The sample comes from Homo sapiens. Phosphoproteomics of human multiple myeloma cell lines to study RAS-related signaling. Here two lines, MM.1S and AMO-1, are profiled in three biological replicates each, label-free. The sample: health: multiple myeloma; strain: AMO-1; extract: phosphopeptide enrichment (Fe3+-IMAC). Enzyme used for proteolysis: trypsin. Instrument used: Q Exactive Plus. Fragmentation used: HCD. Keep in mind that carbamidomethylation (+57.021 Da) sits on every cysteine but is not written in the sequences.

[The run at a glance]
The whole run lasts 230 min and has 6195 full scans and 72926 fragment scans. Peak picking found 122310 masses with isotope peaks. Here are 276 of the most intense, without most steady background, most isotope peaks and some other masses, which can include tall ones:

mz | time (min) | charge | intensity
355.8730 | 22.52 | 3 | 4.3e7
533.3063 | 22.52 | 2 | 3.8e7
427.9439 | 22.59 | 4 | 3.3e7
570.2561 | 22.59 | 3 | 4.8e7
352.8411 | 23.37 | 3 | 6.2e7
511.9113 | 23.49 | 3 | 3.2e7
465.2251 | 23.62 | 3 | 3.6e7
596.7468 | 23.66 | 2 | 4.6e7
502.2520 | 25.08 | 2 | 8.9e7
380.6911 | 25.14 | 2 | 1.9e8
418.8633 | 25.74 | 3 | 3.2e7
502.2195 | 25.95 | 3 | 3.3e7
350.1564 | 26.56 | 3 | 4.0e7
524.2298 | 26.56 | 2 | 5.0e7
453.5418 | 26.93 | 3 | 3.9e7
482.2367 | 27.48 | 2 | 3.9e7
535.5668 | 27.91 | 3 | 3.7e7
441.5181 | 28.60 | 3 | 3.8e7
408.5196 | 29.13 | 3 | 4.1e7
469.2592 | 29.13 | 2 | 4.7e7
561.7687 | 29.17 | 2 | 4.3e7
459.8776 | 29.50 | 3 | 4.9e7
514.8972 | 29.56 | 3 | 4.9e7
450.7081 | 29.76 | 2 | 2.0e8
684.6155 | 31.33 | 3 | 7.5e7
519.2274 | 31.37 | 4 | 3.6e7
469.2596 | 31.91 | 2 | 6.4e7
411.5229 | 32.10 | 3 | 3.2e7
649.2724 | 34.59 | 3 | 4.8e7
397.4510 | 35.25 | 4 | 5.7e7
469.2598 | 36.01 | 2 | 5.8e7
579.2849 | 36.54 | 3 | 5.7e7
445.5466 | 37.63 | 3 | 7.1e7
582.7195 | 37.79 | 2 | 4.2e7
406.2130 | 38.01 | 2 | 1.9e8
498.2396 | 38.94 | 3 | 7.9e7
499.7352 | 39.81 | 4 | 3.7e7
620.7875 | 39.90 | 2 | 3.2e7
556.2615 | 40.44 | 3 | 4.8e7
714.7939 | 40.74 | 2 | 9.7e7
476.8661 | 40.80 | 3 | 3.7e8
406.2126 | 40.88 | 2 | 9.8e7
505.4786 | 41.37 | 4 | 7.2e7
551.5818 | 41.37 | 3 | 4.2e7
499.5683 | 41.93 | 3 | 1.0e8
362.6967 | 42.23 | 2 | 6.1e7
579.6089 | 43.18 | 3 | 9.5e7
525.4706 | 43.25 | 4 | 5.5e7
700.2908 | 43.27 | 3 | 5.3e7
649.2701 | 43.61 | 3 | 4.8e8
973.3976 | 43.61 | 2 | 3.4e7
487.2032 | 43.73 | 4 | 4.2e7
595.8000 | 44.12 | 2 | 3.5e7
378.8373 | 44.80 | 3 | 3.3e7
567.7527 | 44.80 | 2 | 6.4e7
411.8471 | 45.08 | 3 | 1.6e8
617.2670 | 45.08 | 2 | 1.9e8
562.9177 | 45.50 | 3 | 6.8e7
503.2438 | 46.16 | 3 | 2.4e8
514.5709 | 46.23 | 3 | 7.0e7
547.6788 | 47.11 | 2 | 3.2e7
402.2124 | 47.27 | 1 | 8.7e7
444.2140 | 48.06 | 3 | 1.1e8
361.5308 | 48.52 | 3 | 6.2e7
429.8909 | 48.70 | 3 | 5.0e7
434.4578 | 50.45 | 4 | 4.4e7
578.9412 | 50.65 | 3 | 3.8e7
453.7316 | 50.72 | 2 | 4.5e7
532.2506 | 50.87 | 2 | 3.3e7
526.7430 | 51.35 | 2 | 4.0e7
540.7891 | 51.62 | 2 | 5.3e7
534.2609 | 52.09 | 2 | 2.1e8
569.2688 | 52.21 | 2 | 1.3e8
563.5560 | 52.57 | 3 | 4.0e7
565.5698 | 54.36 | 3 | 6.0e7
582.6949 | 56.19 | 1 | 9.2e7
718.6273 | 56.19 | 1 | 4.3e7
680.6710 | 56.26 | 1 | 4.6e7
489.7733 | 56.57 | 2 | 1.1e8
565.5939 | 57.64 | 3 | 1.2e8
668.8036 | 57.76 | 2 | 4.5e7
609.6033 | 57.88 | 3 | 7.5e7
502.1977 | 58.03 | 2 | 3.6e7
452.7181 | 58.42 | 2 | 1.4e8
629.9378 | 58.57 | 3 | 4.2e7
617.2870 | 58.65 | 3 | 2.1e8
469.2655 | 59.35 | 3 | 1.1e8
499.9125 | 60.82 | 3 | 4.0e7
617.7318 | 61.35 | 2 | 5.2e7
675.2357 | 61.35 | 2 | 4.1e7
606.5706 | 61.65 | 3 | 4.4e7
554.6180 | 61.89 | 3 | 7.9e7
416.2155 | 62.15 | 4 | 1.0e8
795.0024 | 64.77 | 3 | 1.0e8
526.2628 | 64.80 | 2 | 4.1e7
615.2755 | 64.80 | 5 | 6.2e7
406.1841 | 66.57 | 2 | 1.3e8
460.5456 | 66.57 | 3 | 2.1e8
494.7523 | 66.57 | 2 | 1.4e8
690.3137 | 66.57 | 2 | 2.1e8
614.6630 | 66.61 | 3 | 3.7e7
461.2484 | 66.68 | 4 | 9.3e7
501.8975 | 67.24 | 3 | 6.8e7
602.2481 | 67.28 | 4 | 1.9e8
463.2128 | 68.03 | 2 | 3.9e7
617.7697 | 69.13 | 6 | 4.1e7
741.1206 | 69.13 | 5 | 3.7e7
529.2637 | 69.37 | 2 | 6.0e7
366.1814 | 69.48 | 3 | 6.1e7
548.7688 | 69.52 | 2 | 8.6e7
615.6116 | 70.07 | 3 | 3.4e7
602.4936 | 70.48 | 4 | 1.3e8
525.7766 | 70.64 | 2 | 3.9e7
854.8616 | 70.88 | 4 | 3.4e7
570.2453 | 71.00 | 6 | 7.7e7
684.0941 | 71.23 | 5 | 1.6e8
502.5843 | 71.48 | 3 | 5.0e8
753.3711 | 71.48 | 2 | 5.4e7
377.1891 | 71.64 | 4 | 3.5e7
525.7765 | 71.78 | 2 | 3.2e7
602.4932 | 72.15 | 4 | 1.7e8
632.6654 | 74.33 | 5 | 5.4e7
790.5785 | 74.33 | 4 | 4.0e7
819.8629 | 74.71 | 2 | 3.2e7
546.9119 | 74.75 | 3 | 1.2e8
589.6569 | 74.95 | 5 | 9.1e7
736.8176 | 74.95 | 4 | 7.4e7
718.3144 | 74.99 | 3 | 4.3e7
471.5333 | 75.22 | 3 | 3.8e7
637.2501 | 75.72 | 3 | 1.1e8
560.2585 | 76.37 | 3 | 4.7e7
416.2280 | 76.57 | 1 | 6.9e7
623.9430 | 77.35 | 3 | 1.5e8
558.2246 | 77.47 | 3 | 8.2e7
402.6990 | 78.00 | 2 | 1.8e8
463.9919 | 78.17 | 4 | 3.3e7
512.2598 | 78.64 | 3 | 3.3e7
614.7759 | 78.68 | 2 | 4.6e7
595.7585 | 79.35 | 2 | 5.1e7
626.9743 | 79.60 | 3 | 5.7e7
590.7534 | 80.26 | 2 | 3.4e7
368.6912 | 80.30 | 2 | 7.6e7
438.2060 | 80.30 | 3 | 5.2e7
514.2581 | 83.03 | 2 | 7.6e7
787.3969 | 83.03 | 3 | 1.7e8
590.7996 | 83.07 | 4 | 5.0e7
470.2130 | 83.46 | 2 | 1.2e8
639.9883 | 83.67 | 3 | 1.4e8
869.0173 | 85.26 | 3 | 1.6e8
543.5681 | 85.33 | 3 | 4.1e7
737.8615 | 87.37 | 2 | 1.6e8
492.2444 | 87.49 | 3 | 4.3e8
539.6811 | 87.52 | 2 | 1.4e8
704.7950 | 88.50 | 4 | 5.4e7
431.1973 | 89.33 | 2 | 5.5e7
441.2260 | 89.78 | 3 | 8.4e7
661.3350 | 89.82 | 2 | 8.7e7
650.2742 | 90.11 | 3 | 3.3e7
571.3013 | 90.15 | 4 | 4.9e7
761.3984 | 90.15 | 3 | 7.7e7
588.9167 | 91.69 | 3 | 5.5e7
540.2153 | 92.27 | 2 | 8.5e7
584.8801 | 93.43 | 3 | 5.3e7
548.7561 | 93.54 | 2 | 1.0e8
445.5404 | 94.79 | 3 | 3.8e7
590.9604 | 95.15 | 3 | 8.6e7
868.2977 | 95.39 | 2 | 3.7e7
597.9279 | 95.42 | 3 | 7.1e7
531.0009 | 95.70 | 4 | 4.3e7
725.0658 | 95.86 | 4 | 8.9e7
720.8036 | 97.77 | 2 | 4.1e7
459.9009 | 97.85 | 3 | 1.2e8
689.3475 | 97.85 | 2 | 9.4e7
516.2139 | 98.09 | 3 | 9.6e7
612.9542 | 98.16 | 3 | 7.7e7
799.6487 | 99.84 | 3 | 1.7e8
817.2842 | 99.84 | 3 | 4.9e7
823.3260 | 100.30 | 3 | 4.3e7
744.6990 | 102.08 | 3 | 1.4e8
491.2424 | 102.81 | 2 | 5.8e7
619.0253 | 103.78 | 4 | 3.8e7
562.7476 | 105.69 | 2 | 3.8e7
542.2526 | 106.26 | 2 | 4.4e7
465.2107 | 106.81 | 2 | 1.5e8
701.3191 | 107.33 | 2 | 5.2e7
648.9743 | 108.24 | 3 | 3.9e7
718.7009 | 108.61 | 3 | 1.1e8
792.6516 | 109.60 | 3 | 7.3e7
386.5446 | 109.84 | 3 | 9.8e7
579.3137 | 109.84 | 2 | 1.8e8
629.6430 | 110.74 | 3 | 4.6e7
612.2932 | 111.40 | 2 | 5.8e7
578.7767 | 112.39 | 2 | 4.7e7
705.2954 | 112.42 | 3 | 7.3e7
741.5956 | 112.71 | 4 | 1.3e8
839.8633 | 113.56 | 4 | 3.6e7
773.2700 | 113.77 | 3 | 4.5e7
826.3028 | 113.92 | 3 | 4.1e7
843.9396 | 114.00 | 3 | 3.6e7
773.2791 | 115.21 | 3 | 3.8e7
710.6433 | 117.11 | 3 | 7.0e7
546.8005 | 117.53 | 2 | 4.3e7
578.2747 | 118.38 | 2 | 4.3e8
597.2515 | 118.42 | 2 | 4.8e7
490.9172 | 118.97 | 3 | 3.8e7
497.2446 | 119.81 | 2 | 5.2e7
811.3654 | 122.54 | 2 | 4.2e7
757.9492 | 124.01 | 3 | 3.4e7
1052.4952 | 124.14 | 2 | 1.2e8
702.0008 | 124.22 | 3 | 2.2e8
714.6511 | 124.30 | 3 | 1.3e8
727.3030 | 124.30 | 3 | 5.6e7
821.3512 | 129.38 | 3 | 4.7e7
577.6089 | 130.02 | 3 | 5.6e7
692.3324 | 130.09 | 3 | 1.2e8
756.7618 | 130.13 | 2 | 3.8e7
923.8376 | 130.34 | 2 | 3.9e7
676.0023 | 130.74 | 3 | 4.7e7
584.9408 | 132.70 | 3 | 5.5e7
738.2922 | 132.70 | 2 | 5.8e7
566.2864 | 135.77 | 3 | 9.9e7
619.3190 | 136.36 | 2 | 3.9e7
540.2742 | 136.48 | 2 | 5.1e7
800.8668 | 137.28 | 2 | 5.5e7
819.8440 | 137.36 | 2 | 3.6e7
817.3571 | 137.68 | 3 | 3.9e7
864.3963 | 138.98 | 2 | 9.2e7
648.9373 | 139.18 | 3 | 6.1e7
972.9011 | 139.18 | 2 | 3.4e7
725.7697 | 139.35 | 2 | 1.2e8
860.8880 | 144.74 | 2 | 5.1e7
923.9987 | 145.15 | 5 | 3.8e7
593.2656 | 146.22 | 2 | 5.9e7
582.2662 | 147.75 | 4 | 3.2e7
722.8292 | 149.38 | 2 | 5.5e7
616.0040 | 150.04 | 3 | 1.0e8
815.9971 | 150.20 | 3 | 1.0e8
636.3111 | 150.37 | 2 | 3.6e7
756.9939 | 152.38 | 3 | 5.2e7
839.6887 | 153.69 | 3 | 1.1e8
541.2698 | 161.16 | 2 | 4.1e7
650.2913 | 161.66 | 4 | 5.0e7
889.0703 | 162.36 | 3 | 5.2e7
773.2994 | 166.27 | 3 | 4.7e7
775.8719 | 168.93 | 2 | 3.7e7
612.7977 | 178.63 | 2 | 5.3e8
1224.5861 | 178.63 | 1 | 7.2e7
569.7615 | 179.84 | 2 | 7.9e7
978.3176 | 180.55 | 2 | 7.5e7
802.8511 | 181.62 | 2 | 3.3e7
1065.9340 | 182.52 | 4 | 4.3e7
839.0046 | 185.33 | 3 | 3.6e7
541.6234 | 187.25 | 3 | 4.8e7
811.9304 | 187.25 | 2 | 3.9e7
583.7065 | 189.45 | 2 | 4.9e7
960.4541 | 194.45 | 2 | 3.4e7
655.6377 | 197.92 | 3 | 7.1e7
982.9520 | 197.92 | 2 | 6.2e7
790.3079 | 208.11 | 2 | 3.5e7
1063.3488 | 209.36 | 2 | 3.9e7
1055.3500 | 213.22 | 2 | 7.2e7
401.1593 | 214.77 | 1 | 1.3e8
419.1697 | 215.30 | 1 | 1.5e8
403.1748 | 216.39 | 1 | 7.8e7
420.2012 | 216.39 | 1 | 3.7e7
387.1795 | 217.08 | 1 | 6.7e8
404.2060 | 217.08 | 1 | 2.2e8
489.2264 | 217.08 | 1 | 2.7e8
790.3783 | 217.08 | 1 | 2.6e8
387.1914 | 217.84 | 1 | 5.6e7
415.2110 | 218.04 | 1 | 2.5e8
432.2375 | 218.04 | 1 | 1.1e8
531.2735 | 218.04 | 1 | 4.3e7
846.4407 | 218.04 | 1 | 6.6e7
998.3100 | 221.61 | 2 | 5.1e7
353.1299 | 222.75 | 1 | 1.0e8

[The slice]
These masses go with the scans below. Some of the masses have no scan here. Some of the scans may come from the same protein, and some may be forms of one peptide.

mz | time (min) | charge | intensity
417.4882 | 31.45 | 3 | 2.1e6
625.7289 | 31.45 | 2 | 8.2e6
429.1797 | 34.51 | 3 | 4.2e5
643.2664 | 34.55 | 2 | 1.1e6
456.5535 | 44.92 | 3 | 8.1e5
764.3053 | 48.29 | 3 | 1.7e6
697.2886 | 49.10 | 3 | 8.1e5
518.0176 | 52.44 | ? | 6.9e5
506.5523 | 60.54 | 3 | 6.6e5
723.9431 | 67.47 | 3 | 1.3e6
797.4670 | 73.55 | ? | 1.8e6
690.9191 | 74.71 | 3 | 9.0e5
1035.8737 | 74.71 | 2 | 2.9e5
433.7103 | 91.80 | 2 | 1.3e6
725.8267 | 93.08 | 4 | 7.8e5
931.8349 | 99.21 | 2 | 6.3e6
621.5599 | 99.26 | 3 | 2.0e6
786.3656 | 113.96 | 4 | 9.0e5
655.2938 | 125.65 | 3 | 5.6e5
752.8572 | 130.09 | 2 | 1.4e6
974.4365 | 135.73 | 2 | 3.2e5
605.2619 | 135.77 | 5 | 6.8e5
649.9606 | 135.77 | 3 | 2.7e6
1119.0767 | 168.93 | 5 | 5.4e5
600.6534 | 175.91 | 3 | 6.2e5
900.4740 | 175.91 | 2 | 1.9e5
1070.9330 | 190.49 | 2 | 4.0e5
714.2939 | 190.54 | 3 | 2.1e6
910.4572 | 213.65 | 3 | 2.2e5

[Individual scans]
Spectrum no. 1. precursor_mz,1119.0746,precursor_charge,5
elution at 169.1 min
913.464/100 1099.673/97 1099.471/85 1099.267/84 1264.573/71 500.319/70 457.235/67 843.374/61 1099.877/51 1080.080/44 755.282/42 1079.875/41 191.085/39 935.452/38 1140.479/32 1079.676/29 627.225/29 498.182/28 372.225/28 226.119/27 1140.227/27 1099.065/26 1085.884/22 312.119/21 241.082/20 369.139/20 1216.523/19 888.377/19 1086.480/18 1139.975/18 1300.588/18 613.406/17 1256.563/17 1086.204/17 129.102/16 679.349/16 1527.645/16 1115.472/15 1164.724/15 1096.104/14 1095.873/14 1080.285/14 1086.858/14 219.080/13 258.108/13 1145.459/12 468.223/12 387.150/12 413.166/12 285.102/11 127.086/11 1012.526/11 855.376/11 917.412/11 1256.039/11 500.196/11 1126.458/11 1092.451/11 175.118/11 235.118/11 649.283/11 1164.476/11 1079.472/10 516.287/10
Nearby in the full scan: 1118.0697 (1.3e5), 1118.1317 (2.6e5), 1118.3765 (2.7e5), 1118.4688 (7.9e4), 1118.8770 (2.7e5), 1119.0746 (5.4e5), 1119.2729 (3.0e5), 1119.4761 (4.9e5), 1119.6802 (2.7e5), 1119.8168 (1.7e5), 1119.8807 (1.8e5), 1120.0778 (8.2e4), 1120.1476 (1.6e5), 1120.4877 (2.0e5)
Fragment assignments: no assignments
Best candidate: unidentified

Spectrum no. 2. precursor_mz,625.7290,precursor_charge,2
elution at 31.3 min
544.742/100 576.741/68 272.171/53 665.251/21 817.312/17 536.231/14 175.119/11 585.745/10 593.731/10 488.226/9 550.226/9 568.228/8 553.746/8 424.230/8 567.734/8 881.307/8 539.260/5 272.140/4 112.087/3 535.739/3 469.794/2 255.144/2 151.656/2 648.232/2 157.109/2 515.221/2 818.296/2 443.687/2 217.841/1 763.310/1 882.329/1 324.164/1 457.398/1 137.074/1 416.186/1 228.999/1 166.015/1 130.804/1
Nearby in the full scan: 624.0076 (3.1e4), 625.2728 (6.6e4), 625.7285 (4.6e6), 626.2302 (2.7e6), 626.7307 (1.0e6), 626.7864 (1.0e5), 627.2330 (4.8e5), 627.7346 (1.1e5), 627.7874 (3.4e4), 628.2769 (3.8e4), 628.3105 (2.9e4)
Fragment assignments:
mz,ion
175.119,y1
272.171,y2
550.226,b4
665.251,b5
157.109,y1-H2O
255.144,y2-NH3
488.226,y4-H3PO4
648.232,b5-NH3
881.307,b7-H3PO4
576.741,precursor-H3PO4(2+)
593.731,precursor-CH4SO(2+)
112.087,R-NH3 immonium
Best candidate: RDYDDM(ox)S(ph)PR (very strong, 99%)
From: Heterogeneous nuclear ribonucleoprotein K (HNRNPK, P61978)

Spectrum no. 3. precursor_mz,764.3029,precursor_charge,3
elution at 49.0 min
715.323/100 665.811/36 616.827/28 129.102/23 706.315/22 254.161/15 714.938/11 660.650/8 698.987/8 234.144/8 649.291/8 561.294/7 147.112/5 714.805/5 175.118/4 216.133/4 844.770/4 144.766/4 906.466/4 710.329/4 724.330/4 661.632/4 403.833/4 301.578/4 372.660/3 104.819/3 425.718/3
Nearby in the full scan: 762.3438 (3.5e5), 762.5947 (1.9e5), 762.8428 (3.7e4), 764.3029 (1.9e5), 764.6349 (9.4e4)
Fragment assignments: no assignments
Best candidate: unknown

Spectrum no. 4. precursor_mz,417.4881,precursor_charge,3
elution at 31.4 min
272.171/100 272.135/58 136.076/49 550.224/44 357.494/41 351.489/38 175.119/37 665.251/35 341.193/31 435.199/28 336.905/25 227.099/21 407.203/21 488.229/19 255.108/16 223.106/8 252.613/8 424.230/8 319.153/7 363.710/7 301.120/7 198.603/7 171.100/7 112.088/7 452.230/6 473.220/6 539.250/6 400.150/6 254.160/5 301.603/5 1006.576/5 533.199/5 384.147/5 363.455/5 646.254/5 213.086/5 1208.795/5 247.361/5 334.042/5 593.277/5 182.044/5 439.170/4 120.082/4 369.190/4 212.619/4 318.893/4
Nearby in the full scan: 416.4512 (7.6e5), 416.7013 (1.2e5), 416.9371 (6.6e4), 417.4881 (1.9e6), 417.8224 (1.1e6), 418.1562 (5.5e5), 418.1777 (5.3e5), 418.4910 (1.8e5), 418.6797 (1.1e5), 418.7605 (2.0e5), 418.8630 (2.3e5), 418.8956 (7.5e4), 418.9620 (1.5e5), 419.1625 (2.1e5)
Same neutral mass as scan 2, at another charge and at about the same time. Recurring here: scan 2's b4, b5, y1 and y2.
Fragment assignments:
mz,ion
175.119,y1
272.171,y2
439.170,y3
272.135,b2
435.199,b3
550.224,b4
665.251,b5
254.160,y2-H2O
341.193,y3-H3PO4
171.100,y3-H3PO4(2+)
488.229,y4-H3PO4
255.108,b2-NH3
533.199,b4-NH3
407.203,a3
112.088,R-NH3 immonium
136.076,Y immonium
Best candidate: RDYDDM(ox)S(ph)PR (very strong, 99%)
From: Heterogeneous nuclear ribonucleoprotein K (HNRNPK, P61978)

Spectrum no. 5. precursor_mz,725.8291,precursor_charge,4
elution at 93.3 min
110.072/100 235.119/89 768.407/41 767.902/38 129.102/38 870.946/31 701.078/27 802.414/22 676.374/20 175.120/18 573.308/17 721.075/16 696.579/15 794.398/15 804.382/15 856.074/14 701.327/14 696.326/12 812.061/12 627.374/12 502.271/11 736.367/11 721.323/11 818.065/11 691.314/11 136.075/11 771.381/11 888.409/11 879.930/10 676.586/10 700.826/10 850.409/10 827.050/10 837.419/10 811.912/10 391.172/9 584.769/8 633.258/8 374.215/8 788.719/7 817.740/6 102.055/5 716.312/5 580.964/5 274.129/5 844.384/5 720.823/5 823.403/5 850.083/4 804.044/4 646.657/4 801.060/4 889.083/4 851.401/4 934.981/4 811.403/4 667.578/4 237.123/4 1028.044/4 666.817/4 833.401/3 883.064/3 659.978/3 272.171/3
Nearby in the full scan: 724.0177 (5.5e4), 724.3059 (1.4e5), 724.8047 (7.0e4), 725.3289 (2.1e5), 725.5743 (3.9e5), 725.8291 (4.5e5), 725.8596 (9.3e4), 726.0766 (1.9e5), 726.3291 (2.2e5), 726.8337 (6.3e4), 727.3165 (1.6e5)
Fragment assignments:
mz,ion
175.120,y1
374.215,y3
502.271,y4
573.308,y5
736.367,y6
837.419,y7
767.902,y13(2+)
851.401,y14(2+)
804.044,y20(3+)
235.119,b2
802.414,y14-H3PO4(2+)
870.946,y15-H3PO4(2+)
934.981,y16-H3PO4(2+)
1028.044,y18-H3PO4(2+)
391.172,b4-H3PO4
700.826,precursor-H3PO4(4+)
720.823,precursor-H2O(4+)
721.075,precursor-NH3(4+)
102.055,E immonium
110.072,H immonium
136.075,Y immonium
701.078,precursor-H3PO4(4+)+i
701.327,precursor-H3PO4(4+)+2i
721.323,precursor-NH3(4+)+i
768.407,y13(2+)+i
804.382,y20(3+)+i
Best candidate: HPSS(ph)PCSVKHS(ph)PTRETLTYAQAQR selected as M+2 (moderate, 70%); else HPS(ph)SPCSVKHS(ph)PTRETLTYAQAQR selected as M+2 (very weak, 20%); else HPSSPCS(ph)VKHS(ph)PTRETLTYAQAQR selected as M+2 (very weak, 5%)
The doubt is over which residue is modified.
From: Bromodomain-containing protein 1 (BRD1, O95696)

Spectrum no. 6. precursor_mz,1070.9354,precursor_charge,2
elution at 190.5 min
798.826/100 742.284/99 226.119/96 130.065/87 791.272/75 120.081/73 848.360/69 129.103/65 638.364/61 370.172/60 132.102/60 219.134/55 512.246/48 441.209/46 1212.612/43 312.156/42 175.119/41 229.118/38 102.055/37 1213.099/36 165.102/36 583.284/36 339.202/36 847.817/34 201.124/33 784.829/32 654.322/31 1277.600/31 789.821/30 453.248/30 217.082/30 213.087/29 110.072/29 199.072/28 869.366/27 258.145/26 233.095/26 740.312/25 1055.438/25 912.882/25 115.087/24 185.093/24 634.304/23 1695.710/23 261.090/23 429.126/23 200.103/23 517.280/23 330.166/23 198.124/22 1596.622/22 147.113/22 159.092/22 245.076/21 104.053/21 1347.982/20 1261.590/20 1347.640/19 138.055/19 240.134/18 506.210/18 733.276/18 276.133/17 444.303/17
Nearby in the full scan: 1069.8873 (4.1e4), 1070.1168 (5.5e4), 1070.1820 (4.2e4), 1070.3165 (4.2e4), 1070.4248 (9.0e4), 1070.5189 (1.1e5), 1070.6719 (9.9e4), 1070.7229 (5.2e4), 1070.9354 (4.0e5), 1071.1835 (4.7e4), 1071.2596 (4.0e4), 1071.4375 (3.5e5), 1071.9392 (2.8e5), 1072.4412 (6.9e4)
Fragment assignments:
mz,ion
132.102,y1
219.134,y2
740.312,b6
869.366,b7
1055.438,b8
791.272,b12(2+)
847.817,b13(2+)
201.124,y2-H2O
330.166,y3-H2O
198.124,b2-H2O
742.284,b12-H3PO4(2+)
798.826,b13-H3PO4(2+)
1695.710,b14-H3PO4
848.360,b14-H3PO4(2+)
912.882,b15-H3PO4(2+)
102.055,E immonium
110.072,H immonium
159.092,W immonium
Best candidate: SKHEEEEWT(ph)DDDLVESL (very strong, 99%)
From: Cyclin-H (CCNH, P51946)

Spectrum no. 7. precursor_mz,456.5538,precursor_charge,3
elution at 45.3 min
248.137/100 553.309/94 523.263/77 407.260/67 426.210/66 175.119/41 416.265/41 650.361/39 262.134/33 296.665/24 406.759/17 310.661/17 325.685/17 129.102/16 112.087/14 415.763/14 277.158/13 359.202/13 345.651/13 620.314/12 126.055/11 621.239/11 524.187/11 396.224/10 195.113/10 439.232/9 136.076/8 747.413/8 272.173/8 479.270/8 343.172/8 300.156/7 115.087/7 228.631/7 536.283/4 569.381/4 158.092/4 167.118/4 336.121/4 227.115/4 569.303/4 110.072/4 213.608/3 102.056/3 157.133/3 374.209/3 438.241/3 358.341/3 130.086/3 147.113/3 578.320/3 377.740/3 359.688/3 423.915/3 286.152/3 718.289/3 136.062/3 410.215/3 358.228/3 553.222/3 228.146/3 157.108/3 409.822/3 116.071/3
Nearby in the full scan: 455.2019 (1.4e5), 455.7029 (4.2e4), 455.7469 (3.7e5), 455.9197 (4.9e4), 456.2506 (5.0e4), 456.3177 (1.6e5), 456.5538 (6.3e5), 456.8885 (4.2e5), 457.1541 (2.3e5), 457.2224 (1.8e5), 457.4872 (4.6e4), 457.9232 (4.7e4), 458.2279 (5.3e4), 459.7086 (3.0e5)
Fragment assignments:
mz,ion
175.119,y1
359.202,y3
228.631,y4(2+)
553.309,y5
277.158,y5(2+)
650.361,y6
325.685,y6(2+)
747.413,y7
374.209,y7(2+)
286.152,b2
343.172,b3
524.187,b4
621.239,b5
718.289,b6
157.108,y1-H2O
158.092,y1-NH3
438.241,y4-H2O
439.232,y4-NH3
536.283,y5-NH3
426.210,b4-H3PO4
213.608,b4-H3PO4(2+)
523.263,b5-H3PO4
262.134,b5-H3PO4(2+)
620.314,b6-H3PO4
310.661,b6-H3PO4(2+)
167.118,PP-CO internal
195.113,PP internal
102.056,E immonium
112.087,R-NH3 immonium
Best candidate: REGT(ph)PPPPPPSR (very strong, 99%)
From: Nuclear receptor corepressor 2 (NCOR2, Q9Y618)

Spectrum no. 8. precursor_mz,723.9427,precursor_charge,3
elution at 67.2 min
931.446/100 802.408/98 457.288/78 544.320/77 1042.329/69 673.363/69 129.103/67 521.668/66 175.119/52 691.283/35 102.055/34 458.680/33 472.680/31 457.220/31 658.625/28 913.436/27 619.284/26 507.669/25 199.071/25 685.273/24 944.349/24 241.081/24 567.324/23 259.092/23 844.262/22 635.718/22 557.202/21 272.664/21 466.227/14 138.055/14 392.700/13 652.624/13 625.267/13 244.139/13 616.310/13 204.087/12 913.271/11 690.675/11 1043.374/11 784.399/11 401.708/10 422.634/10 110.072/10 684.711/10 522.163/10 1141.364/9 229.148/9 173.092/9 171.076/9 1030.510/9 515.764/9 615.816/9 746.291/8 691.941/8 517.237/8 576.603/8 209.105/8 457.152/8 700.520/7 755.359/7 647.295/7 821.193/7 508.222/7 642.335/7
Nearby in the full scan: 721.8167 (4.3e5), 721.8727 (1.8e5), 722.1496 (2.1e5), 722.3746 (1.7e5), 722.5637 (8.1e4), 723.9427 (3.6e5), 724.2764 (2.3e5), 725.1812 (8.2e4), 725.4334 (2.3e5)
Fragment assignments:
mz,ion
175.119,y1
457.288,y4
229.148,y4(2+)
544.320,y5
272.664,y5(2+)
673.363,y6
802.408,y7
401.708,y7(2+)
931.446,y8
466.227,y8(2+)
1030.510,y9
515.764,y9(2+)
244.139,b2
844.262,b7
422.634,b7(2+)
684.711,b11(2+)
784.399,y7-H2O
392.700,y7-H2O(2+)
913.436,y8-H2O
457.220,y8-H2O(2+)
746.291,b7-H3PO4
457.152,b8-H3PO4(2+)
1042.329,b9-H3PO4
521.668,b9-H3PO4(2+)
635.718,b11-H3PO4(2+)
691.283,precursor-H3PO4(3+)
241.081,EE-H2O internal
259.092,EE internal
102.055,E immonium
Best candidate: SRS(ph)TCGDS(ph)EVEEESPGKR (weak, 55%); else SRST(ph)CGDS(ph)EVEEESPGKR (very weak, 30%); else S(ph)RSTCGDS(ph)EVEEESPGKR (very weak, 10%)
The doubt is over which residue is modified.
From: Bromodomain-containing protein 1 (BRD1, O95696)

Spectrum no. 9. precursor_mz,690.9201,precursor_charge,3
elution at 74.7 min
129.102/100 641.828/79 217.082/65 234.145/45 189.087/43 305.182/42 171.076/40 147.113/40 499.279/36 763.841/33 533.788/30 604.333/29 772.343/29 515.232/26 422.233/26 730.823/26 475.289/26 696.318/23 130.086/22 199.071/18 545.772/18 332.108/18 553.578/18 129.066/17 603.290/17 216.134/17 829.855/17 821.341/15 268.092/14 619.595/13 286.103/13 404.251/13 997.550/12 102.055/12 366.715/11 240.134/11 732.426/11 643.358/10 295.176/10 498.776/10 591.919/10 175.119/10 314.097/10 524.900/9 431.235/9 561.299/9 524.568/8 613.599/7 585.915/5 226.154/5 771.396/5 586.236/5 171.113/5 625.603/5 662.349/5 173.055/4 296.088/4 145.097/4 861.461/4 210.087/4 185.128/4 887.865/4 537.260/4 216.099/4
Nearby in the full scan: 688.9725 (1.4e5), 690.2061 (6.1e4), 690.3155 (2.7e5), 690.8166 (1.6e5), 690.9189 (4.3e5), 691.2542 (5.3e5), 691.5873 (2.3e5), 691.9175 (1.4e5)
Fragment assignments:
mz,ion
147.113,y1
234.145,y2
305.182,y3
404.251,y4
475.289,y5
604.333,y6
732.426,y7
366.715,y7(2+)
861.461,y8
431.235,y8(2+)
545.772,y10(2+)
603.290,y11(2+)
696.318,y13(2+)
217.082,b2
332.108,b3
129.102,y1-H2O
130.086,y1-NH3
216.134,y2-H2O
422.233,y8-H2O(2+)
537.260,y10-NH3(2+)
730.823,y14-H3PO4(2+)
821.341,y15-H3PO4(2+)
199.071,b2-H2O
314.097,b3-H2O
189.087,a2
171.113,AV internal
102.055,E immonium
Best candidate: TDDT(ph)S(ph)GEDNDEKEAVASK (very strong, 98%)
From: Nuclear receptor corepressor 2 (NCOR2, Q9Y618)

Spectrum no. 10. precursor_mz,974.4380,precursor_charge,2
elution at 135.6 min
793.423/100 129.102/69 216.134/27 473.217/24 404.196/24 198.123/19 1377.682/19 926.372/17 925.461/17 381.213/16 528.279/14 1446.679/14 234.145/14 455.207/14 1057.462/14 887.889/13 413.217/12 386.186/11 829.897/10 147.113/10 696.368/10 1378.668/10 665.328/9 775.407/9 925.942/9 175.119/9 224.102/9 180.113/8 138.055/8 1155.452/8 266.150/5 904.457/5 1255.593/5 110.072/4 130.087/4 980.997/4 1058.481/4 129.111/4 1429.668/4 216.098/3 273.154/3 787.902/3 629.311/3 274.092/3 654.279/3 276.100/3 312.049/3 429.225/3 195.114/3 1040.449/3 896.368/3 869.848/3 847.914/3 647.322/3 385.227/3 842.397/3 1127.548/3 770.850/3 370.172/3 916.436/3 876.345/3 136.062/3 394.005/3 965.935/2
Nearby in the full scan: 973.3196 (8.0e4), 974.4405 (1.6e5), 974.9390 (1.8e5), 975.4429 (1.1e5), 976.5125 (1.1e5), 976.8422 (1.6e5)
Fragment assignments:
mz,ion
147.113,y1
234.145,y2
381.213,y3
528.279,y4
696.368,y6
793.423,y7
1377.682,y13
276.100,b3
404.196,b4
1155.452,b11
129.102,y1-H2O
130.087,y1-NH3
216.134,y2-H2O
775.407,y7-H2O
904.457,y8-NH3
787.902,y15-H3PO4(2+)
386.186,b4-H2O
473.217,b5-H3PO4
1057.462,b11-H3PO4
195.114,PP internal
216.098,NT internal
266.150,PPA internal
273.154,GSK internal
370.172,PGNT internal
413.217,PPAF internal
647.322,PPAFFS internal
Best candidate: MGSKS(ph)PGNTSQPPAFFSK (very strong, 98%)
From: Nuclear receptor corepressor 2 (NCOR2, Q9Y618)

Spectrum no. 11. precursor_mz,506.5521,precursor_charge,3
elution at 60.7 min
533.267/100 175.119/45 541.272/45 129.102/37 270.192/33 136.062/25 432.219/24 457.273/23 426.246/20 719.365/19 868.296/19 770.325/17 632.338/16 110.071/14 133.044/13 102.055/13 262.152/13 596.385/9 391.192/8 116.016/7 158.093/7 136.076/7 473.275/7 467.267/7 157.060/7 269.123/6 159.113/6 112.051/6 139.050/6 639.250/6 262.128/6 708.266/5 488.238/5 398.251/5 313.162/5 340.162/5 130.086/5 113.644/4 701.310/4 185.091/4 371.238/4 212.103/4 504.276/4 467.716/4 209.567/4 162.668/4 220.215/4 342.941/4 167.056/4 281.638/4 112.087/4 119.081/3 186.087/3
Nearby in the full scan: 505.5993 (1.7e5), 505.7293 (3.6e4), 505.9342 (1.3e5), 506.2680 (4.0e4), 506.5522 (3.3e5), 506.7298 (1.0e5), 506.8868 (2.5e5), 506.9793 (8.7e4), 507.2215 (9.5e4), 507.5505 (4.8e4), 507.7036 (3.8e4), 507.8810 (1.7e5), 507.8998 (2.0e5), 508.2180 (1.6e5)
Fragment assignments:
mz,ion
175.119,y1
432.219,y3
533.267,y4
632.338,y5
719.365,y6
270.192,b2
639.250,b5
158.093,y1-NH3
426.246,b4-H3PO4
541.272,b5-H3PO4
868.296,b7-H2O
102.055,E immonium
112.087,R-NH3 immonium
133.044,C(cam) immonium
Best candidate: RLS(ph)SDCSVTQER (weak, 60%); else RLSS(ph)DCSVTQER (very weak, 35%)
The doubt is over which residue is modified.
From: Serine/threonine-protein kinase Nek4 (NEK4, P51957)

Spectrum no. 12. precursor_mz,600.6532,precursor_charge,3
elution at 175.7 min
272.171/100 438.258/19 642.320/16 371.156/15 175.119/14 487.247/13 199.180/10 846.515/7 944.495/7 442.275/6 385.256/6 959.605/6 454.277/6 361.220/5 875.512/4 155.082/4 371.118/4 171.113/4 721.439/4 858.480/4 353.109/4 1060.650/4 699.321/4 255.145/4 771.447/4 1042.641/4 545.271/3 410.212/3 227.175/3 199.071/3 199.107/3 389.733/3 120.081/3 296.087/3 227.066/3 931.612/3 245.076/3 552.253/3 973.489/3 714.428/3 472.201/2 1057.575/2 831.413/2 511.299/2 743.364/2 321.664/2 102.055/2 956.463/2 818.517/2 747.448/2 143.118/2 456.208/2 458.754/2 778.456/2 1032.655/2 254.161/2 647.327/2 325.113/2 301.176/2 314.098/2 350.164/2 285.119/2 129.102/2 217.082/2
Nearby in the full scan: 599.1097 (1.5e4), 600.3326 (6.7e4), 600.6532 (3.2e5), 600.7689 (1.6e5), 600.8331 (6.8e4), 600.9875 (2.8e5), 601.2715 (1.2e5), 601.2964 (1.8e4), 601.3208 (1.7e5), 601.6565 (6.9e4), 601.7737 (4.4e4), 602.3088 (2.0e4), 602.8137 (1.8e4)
Fragment assignments:
mz,ion
175.119,y1
272.171,y2
545.271,y5
642.320,y6
321.664,y6(2+)
743.364,y7
227.175,b2
647.327,b5
831.413,b7
944.495,b8
1057.575,b9
254.161,y2-H2O
255.145,y2-NH3
846.515,b8-H3PO4
959.605,b9-H3PO4
1060.650,b10-H3PO4
199.180,a2
171.113,TP-CO internal
199.107,TP internal
371.156,PTGD internal
454.277,RPSL internal
Best candidate: LLS(ph)PRPSLLTPTGDPR (very strong, 98%)
From: Nuclear receptor corepressor 2 (NCOR2, Q9Y618)

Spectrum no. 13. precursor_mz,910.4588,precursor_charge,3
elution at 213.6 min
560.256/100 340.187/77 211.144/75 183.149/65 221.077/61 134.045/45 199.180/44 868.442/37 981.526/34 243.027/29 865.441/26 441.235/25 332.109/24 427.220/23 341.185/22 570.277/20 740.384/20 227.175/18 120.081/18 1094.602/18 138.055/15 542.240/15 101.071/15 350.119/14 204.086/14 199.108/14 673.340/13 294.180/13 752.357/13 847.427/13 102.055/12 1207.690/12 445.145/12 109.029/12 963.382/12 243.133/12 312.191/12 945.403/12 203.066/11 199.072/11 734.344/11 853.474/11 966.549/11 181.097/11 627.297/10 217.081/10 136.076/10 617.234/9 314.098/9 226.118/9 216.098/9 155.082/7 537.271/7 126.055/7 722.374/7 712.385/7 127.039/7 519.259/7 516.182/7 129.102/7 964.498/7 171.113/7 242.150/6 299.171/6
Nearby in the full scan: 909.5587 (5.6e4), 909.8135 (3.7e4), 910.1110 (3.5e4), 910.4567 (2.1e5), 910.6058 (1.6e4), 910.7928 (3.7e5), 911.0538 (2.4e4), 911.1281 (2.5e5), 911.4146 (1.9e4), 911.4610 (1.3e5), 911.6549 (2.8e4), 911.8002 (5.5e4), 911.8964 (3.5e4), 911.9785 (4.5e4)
Fragment assignments:
mz,ion
134.045,y1
221.077,y2
350.119,y3
560.256,y5
673.340,y6
227.175,b2
966.549,b9
1094.602,b10
1207.690,b11
203.066,y2-H2O
332.109,y3-H2O
542.240,y5-H2O
199.180,a2
294.180,IPT-H2O internal
299.171,GLQ internal
312.191,IPT internal
340.187,PLE internal
427.220,PLES internal
441.235,PTLE internal
570.277,PTLEE internal
627.297,PTLEEG internal
101.071,Q immonium
102.055,E immonium
Best candidate: IIPTLEEGLQLPS(ph)PTATSQLPLESD (very weak, 35%); else IIPTLEEGLQLPSPTATS(ph)QLPLESD (very weak, 25%); else IIPTLEEGLQLPSPTAT(ph)SQLPLESD (very weak, 20%); else IIPTLEEGLQLPSPT(ph)ATSQLPLESD (very weak, 10%)
The doubt is over which residue is modified.
From: Heterogeneous nuclear ribonucleoprotein K (HNRNPK, P61978)

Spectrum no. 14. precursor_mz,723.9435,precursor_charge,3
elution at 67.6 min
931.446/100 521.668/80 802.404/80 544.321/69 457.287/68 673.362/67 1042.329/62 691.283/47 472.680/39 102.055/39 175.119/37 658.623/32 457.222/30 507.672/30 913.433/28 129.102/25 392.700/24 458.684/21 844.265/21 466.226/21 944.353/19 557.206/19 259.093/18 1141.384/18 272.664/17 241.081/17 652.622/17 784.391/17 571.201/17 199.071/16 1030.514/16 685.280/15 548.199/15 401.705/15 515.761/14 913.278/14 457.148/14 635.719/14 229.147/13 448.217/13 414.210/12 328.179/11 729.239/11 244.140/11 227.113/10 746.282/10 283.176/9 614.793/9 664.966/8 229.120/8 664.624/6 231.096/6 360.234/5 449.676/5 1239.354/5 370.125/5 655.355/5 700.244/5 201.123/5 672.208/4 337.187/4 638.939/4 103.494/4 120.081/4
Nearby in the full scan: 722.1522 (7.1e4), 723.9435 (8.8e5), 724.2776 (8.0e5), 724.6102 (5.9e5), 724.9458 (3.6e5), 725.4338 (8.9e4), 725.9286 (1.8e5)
Fragment assignments:
mz,ion
175.119,y1
360.234,y3
457.287,y4
229.147,y4(2+)
544.321,y5
272.664,y5(2+)
673.362,y6
337.187,y6(2+)
802.404,y7
401.705,y7(2+)
931.446,y8
466.226,y8(2+)
1030.514,y9
515.761,y9(2+)
244.140,b2
729.239,b6
844.265,b7
655.355,y6-H2O
328.179,y6-H2O(2+)
784.391,y7-H2O
392.700,y7-H2O(2+)
913.433,y8-H2O
457.222,y8-H2O(2+)
614.793,y11-H3PO4(2+)
227.113,b2-NH3
414.210,b4-H3PO4
746.282,b7-H3PO4
913.278,b8-H3PO4
457.148,b8-H3PO4(2+)
1042.329,b9-H3PO4
521.668,b9-H3PO4(2+)
571.201,b10-H3PO4(2+)
635.719,b11-H3PO4(2+)
700.244,b12-H3PO4(2+)
691.283,precursor-H3PO4(3+)
201.123,EV-CO internal
229.120,EV internal
231.096,EE-CO internal
241.081,EE-H2O internal
259.093,EE internal
283.176,PGK internal
102.055,E immonium
Best candidate: SRS(ph)TCGDS(ph)EVEEESPGKR (moderate, 65%); else SRST(ph)CGDS(ph)EVEEESPGKR (very weak, 30%)
The doubt is over which residue is modified.
From: Bromodomain-containing protein 1 (BRD1, O95696)

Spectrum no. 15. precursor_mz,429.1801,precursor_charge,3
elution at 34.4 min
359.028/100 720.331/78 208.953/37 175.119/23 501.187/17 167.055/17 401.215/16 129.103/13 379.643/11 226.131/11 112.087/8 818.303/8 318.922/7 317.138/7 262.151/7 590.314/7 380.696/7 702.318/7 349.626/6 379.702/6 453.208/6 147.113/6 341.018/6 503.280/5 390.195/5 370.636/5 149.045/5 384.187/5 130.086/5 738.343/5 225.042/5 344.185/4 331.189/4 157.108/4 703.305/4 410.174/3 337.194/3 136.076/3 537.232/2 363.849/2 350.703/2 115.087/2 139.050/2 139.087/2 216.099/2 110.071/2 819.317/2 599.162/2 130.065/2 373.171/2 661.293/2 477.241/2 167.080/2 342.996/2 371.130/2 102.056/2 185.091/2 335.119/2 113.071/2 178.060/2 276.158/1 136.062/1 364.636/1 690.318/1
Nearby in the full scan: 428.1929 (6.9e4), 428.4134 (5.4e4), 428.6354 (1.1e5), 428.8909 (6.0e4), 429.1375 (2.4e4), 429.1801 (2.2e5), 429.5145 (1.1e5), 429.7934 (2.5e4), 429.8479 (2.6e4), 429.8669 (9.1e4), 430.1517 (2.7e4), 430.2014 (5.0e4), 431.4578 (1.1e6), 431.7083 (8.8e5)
Fragment assignments:
mz,ion
147.113,y1
276.158,y2
390.195,y3
503.280,y4
590.314,y5
344.185,y6(2+)
317.138,b2
599.162,b4
129.103,y1-H2O
130.086,y1-NH3
373.171,y3-NH3
501.187,b4-H3PO4
102.056,E immonium
112.087,R-NH3 immonium
Best candidate: RCS(ph)DPSLNEK (strong, 90%)
From: Phosphatidylinositol-3,5-bisphosphate 3-phosphatase MTMR3 (MTMR3, Q13615)

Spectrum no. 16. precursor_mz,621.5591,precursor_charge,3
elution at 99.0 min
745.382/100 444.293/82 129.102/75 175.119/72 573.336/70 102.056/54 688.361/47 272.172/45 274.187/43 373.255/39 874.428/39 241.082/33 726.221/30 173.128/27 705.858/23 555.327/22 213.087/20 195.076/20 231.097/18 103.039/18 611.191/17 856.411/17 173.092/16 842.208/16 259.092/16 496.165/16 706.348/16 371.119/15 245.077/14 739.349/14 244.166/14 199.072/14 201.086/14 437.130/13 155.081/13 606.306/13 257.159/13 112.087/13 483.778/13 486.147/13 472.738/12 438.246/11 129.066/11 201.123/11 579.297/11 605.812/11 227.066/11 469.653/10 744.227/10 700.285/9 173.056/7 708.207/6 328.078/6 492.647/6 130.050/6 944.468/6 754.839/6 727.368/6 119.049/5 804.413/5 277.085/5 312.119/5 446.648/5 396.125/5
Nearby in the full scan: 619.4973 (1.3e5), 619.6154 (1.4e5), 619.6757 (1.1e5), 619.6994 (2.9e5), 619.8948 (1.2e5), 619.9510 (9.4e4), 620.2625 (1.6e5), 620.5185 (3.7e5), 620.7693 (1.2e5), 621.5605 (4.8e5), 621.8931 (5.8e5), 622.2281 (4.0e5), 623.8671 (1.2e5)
Fragment assignments:
mz,ion
175.119,y1
274.187,y2
373.255,y3
444.293,y4
573.336,y5
688.361,y6
745.382,y7
874.428,y8
259.092,b2
842.208,b7
257.159,y2-NH3
555.327,y5-H2O
727.368,y7-H2O
856.411,y8-H2O
241.082,b2-H2O
312.119,b3-H2O
744.227,b7-H3PO4
102.056,a1
231.097,a2
173.056,GD internal
173.092,EA-CO internal
201.086,EA internal
227.066,DE-H2O internal
245.077,DE internal
277.085,M(ox)E internal
112.087,R-NH3 immonium
Best candidate: EEAS(ph)DDDM(ox)EGDEAVVR (very strong, 99%)
From: U5 small nuclear ribonucleoprotein 200 kDa helicase (SNRNP200, O75643)

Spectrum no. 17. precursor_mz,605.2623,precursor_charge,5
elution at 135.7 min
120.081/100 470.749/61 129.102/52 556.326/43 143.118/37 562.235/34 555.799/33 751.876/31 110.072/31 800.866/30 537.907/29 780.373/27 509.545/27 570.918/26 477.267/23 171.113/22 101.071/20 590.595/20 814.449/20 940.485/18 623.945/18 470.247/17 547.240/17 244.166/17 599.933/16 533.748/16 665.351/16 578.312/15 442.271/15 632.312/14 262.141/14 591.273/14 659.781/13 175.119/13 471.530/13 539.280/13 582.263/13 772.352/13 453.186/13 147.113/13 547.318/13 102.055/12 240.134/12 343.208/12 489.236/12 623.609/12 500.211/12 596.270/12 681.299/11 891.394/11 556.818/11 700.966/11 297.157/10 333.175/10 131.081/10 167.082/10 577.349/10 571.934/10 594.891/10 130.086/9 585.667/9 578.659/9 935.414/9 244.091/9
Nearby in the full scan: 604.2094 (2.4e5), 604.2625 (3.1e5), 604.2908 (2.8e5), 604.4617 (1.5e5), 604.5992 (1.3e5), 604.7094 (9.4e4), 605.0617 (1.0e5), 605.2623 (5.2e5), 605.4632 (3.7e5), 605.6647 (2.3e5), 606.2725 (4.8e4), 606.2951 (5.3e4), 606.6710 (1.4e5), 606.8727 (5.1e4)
Fragment assignments: no assignments
Best candidate: no reliable match

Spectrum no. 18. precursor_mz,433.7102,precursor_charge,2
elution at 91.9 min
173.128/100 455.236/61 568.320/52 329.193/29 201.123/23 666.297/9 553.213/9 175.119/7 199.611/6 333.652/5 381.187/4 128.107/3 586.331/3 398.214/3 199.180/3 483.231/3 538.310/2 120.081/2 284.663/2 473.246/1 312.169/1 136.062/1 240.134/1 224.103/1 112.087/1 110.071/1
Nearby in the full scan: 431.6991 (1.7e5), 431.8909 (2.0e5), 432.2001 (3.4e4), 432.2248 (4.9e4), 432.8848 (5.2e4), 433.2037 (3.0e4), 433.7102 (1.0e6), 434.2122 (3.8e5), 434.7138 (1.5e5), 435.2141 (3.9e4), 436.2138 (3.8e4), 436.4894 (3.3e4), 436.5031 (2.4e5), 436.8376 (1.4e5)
Fragment assignments:
mz,ion
175.119,y1
329.193,y3
553.213,y5
666.297,y6
333.652,y6(2+)
201.123,b2
312.169,y3-NH3
398.214,y4-H3PO4
199.611,y4-H3PO4(2+)
455.236,y5-H3PO4
568.320,y6-H3PO4
284.663,y6-H3PO4(2+)
381.187,y7-H2O(2+)
173.128,a2
112.087,R-NH3 immonium
Best candidate: SLIGS(ph)PGR (very strong, 99%)
From: Nuclear receptor corepressor 2 (NCOR2, Q9Y618)

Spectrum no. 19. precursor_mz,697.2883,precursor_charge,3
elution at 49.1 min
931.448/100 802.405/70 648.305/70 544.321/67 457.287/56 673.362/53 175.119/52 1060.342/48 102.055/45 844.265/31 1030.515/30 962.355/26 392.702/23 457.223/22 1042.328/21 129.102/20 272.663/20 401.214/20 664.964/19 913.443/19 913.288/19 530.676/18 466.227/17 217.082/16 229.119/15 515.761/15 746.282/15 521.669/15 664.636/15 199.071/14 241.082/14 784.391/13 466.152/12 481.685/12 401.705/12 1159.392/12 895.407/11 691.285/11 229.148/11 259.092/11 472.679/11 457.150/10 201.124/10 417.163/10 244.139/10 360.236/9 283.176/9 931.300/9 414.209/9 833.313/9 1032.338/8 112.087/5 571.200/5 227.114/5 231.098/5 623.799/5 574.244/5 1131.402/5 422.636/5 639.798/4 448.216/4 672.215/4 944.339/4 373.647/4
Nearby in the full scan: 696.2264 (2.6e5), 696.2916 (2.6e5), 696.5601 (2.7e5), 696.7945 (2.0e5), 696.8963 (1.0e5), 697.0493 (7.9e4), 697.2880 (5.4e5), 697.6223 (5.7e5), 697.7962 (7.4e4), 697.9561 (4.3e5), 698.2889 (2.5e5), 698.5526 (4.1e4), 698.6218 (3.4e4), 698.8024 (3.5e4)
Fragment assignments:
mz,ion
175.119,y1
360.236,y3
457.287,y4
229.148,y4(2+)
544.321,y5
272.663,y5(2+)
673.362,y6
802.405,y7
401.705,y7(2+)
931.448,y8
466.227,y8(2+)
1030.515,y9
515.761,y9(2+)
623.799,y11(2+)
244.139,b2
672.215,b5
844.265,b7
422.636,b7(2+)
931.300,b8
466.152,b8(2+)
1060.342,b9
530.676,b9(2+)
784.391,y7-H2O
392.702,y7-H2O(2+)
913.443,y8-H2O
457.223,y8-H2O(2+)
227.114,b2-NH3
414.209,b4-H3PO4
574.244,b5-H3PO4
746.282,b7-H3PO4
373.647,b7-H3PO4(2+)
833.313,b8-H3PO4
913.288,b8-H2O
417.163,b8-H3PO4(2+)
457.150,b8-H2O(2+)
962.355,b9-H3PO4
1042.328,b9-H2O
481.685,b9-H3PO4(2+)
521.669,b9-H2O(2+)
571.200,b10-H2O(2+)
1032.338,a9
691.285,precursor-H2O(3+)
199.071,SE-H2O internal
201.124,EV-CO internal
217.082,SE internal
229.119,EV internal
231.098,EE-CO internal
241.082,EE-H2O internal
259.092,EE internal
283.176,PGK internal
102.055,E immonium
112.087,R-NH3 immonium
Best candidate: SRS(ph)TCGDSEVEEESPGKR (moderate, 70%); else SRST(ph)CGDSEVEEESPGKR (very weak, 30%)
The doubt is over which residue is modified.
From: Bromodomain-containing protein 1 (BRD1, O95696)

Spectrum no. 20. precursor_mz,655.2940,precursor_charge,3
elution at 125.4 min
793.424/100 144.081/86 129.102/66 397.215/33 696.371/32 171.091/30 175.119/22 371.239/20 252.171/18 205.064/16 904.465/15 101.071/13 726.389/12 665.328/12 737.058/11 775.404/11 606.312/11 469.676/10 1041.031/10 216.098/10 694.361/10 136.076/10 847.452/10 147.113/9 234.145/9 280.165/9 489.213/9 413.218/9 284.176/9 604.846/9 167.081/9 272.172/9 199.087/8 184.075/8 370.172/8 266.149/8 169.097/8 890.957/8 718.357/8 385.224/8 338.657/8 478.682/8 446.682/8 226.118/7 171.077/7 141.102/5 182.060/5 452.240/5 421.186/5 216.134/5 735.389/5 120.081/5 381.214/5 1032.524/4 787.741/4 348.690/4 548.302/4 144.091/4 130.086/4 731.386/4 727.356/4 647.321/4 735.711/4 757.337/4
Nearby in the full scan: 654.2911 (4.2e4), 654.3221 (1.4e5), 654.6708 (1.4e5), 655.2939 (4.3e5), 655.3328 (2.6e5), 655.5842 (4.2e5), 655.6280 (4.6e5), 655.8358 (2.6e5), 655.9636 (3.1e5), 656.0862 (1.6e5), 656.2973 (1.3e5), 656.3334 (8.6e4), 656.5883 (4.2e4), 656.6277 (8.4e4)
Against scan 10, this peptide measures about 16.00 Da heavier. The peaks in common include that scan's y1, y2, y3, y6 and y7.
Fragment assignments:
mz,ion
147.113,y1
234.145,y2
381.214,y3
696.371,y6
348.690,y6(2+)
793.424,y7
397.215,y7(2+)
205.064,b2
478.682,b9(2+)
129.102,y1-H2O
130.086,y1-NH3
216.134,y2-H2O
452.240,y8-H2O(2+)
489.213,b5-H3PO4
469.676,b9-H2O(2+)
266.149,PPA internal
370.172,PGNT internal
413.218,PPAF internal
647.321,PPAFFS internal
101.071,Q immonium
120.081,F immonium
Best candidate: M(ox)GSKS(ph)PGNTSQPPAFFSK (strong, 85%); else M(ox)GS(ph)KSPGNTSQPPAFFSK (very weak, 10%)
The doubt is over which residue is modified.
From: Nuclear receptor corepressor 2 (NCOR2, Q9Y618)

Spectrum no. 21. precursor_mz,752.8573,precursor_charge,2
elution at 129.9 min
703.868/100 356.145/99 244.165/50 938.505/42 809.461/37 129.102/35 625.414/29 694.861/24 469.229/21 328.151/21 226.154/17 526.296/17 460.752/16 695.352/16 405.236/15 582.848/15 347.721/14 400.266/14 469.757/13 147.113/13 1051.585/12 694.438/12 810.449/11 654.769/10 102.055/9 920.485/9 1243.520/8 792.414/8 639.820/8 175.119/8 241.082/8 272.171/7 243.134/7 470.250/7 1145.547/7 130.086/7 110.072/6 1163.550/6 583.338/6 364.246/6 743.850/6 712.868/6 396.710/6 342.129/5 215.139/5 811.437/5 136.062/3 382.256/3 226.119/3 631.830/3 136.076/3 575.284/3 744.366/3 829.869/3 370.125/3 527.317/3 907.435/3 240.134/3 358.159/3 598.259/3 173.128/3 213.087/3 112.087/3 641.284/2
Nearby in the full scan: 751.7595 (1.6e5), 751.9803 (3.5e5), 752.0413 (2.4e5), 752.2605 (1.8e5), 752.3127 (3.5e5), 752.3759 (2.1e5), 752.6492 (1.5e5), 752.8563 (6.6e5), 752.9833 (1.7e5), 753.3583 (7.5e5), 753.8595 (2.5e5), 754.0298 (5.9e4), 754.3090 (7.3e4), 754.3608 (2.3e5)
Fragment assignments: no assignments
Best candidate: unidentified

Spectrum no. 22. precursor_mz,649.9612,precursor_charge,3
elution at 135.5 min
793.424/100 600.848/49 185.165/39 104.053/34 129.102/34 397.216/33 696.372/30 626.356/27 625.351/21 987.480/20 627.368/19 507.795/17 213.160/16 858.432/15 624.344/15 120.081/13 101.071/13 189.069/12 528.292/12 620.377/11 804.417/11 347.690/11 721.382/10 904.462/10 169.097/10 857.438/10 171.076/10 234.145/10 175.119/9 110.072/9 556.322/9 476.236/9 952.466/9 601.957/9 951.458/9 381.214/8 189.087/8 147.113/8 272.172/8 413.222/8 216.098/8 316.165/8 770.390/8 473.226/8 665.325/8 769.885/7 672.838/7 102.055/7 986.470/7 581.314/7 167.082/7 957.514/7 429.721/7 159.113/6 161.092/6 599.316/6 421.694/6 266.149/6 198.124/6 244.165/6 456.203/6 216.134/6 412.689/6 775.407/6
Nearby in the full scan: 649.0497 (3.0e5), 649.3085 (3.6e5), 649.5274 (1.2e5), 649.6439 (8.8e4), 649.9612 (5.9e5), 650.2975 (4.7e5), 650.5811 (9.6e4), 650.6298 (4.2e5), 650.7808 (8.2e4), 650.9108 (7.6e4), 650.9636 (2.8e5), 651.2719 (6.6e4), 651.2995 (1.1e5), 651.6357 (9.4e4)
The same neutral mass as scan 10, at another charge and at about the same time. Shared peaks include that scan's y1, y2, y3, y6 and y7.
Fragment assignments:
mz,ion
147.113,y1
234.145,y2
381.214,y3
599.316,y5
696.372,y6
793.424,y7
397.216,y7(2+)
189.069,b2
129.102,y1-H2O
216.134,y2-H2O
775.407,y7-H2O
904.462,y8-NH3
421.694,b9-H3PO4(2+)
266.149,PPA internal
316.165,PAF internal
413.222,PPAF internal
101.071,Q immonium
104.053,M immonium
120.081,F immonium
Best candidate: MGSKS(ph)PGNTSQPPAFFSK (moderate, 75%); else MGSKSPGNT(ph)SQPPAFFSK (very weak, 10%); else MGS(ph)KSPGNTSQPPAFFSK (very weak, 10%)
The doubt is over which residue is modified.
From: Nuclear receptor corepressor 2 (NCOR2, Q9Y618)

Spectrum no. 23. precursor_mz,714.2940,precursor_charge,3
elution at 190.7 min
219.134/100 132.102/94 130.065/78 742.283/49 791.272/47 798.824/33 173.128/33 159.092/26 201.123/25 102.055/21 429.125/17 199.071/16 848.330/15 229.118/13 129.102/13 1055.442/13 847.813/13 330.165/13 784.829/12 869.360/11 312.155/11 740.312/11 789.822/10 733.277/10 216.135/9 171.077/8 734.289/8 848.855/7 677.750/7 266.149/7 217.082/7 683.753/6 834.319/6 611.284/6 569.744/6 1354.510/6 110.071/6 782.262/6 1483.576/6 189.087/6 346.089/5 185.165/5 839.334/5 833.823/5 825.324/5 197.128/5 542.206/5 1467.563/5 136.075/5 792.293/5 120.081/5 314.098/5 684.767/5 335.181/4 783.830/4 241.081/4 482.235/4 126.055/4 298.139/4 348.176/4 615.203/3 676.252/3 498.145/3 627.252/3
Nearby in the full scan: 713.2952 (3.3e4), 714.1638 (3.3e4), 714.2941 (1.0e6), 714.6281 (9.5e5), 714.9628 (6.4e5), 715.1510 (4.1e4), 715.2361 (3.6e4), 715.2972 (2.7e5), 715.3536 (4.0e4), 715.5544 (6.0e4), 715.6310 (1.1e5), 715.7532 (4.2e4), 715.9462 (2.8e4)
The same neutral mass as scan 6, in a different charge state and at about the same time. Shared peaks include that scan's b7, b8, b12(2+), b13(2+), y1 and y2.
Fragment assignments:
mz,ion
132.102,y1
219.134,y2
348.176,y3
216.135,b2
482.235,b4
611.284,b5
869.360,b7
1055.442,b8
791.272,b12(2+)
847.813,b13(2+)
201.123,y2-H2O
330.165,y3-H2O
335.181,b3-H2O
569.744,b9-H3PO4(2+)
627.252,b10-H3PO4(2+)
684.767,b11-H3PO4(2+)
742.283,b12-H3PO4(2+)
782.262,b12-H2O(2+)
798.824,b13-H3PO4(2+)
189.087,ES-CO internal
199.071,ES-H2O internal
217.082,ES internal
229.118,DL internal
346.089,DDD internal
102.055,E immonium
110.071,H immonium
159.092,W immonium
Best candidate: SKHEEEEWT(ph)DDDLVESL (very strong, 99%)
From: Cyclin-H (CCNH, P51946)

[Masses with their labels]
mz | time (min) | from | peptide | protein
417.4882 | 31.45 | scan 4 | RDYDDM(ox)S(ph)PR | HNRNPK
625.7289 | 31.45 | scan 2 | RDYDDM(ox)S(ph)PR | HNRNPK
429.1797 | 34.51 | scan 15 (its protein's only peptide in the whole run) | RCS(ph)DPSLNEK | MTMR3 (rests on one peptide)
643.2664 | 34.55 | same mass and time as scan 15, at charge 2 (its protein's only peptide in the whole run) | RCS(ph)DPSLNEK | MTMR3 (rests on one peptide)
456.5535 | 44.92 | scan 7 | REGT(ph)PPPPPPSR | NCOR2
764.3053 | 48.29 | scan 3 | not assigned | -
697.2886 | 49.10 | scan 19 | SRS(ph)TCGDSEVEEESPGKR (site uncertain) | BRD1
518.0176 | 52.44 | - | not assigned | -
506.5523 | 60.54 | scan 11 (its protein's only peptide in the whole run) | RLS(ph)SDCSVTQER (site uncertain) | NEK4 (rests on one peptide)
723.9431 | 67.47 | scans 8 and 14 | SRS(ph)TCGDS(ph)EVEEESPGKR (site uncertain) | BRD1
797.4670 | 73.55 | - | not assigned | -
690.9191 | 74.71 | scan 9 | TDDT(ph)S(ph)GEDNDEKEAVASK | NCOR2
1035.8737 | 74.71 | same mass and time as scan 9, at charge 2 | TDDT(ph)S(ph)GEDNDEKEAVASK | NCOR2
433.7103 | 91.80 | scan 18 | SLIGS(ph)PGR | NCOR2
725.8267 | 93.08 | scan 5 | HPSS(ph)PCSVKHS(ph)PTRETLTYAQAQR selected as M+2 (site uncertain) | BRD1
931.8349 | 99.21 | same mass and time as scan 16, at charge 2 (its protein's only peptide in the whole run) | EEAS(ph)DDDM(ox)EGDEAVVR | SNRNP200 (rests on one peptide)
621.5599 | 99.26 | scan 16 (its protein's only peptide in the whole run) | EEAS(ph)DDDM(ox)EGDEAVVR | SNRNP200 (rests on one peptide)
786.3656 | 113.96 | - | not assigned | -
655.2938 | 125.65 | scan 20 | M(ox)GSKS(ph)PGNTSQPPAFFSK (site uncertain) | NCOR2
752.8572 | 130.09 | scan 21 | not assigned | -
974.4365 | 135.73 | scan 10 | MGSKS(ph)PGNTSQPPAFFSK | NCOR2
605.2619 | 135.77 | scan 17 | not assigned | -
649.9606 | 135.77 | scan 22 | MGSKS(ph)PGNTSQPPAFFSK (site uncertain) | NCOR2
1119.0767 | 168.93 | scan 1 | not assigned | -
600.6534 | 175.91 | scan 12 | LLS(ph)PRPSLLTPTGDPR | NCOR2
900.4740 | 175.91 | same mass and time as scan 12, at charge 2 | LLS(ph)PRPSLLTPTGDPR | NCOR2
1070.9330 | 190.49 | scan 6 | SKHEEEEWT(ph)DDDLVESL | CCNH
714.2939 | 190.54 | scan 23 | SKHEEEEWT(ph)DDDLVESL | CCNH
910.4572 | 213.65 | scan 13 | IIPTLEEGLQLPS(ph)PTATSQLPLESD (site uncertain) | HNRNPK

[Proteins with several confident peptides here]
- Scans 2, 4 and 13: 2 peptides of Heterogeneous nuclear ribonucleoprotein K (HNRNPK, P61978). These scans cover residues 104-128 and 278-286 of its 463 residues.
- Scans 5, 8, 14 and 19: 2 peptides of Bromodomain-containing protein 1 (BRD1, O95696). These scans cover residues 15-38 and 801-818 of its 1058 residues.
- Scans 7, 9, 10, 12, 18, 20 and 22: 5 peptides of Nuclear receptor corepressor 2 (NCOR2, Q9Y618). These scans cover residues 550-567, 937-952, 1380-1391, 1475-1482 and 2254-2271 of its 2514 residues.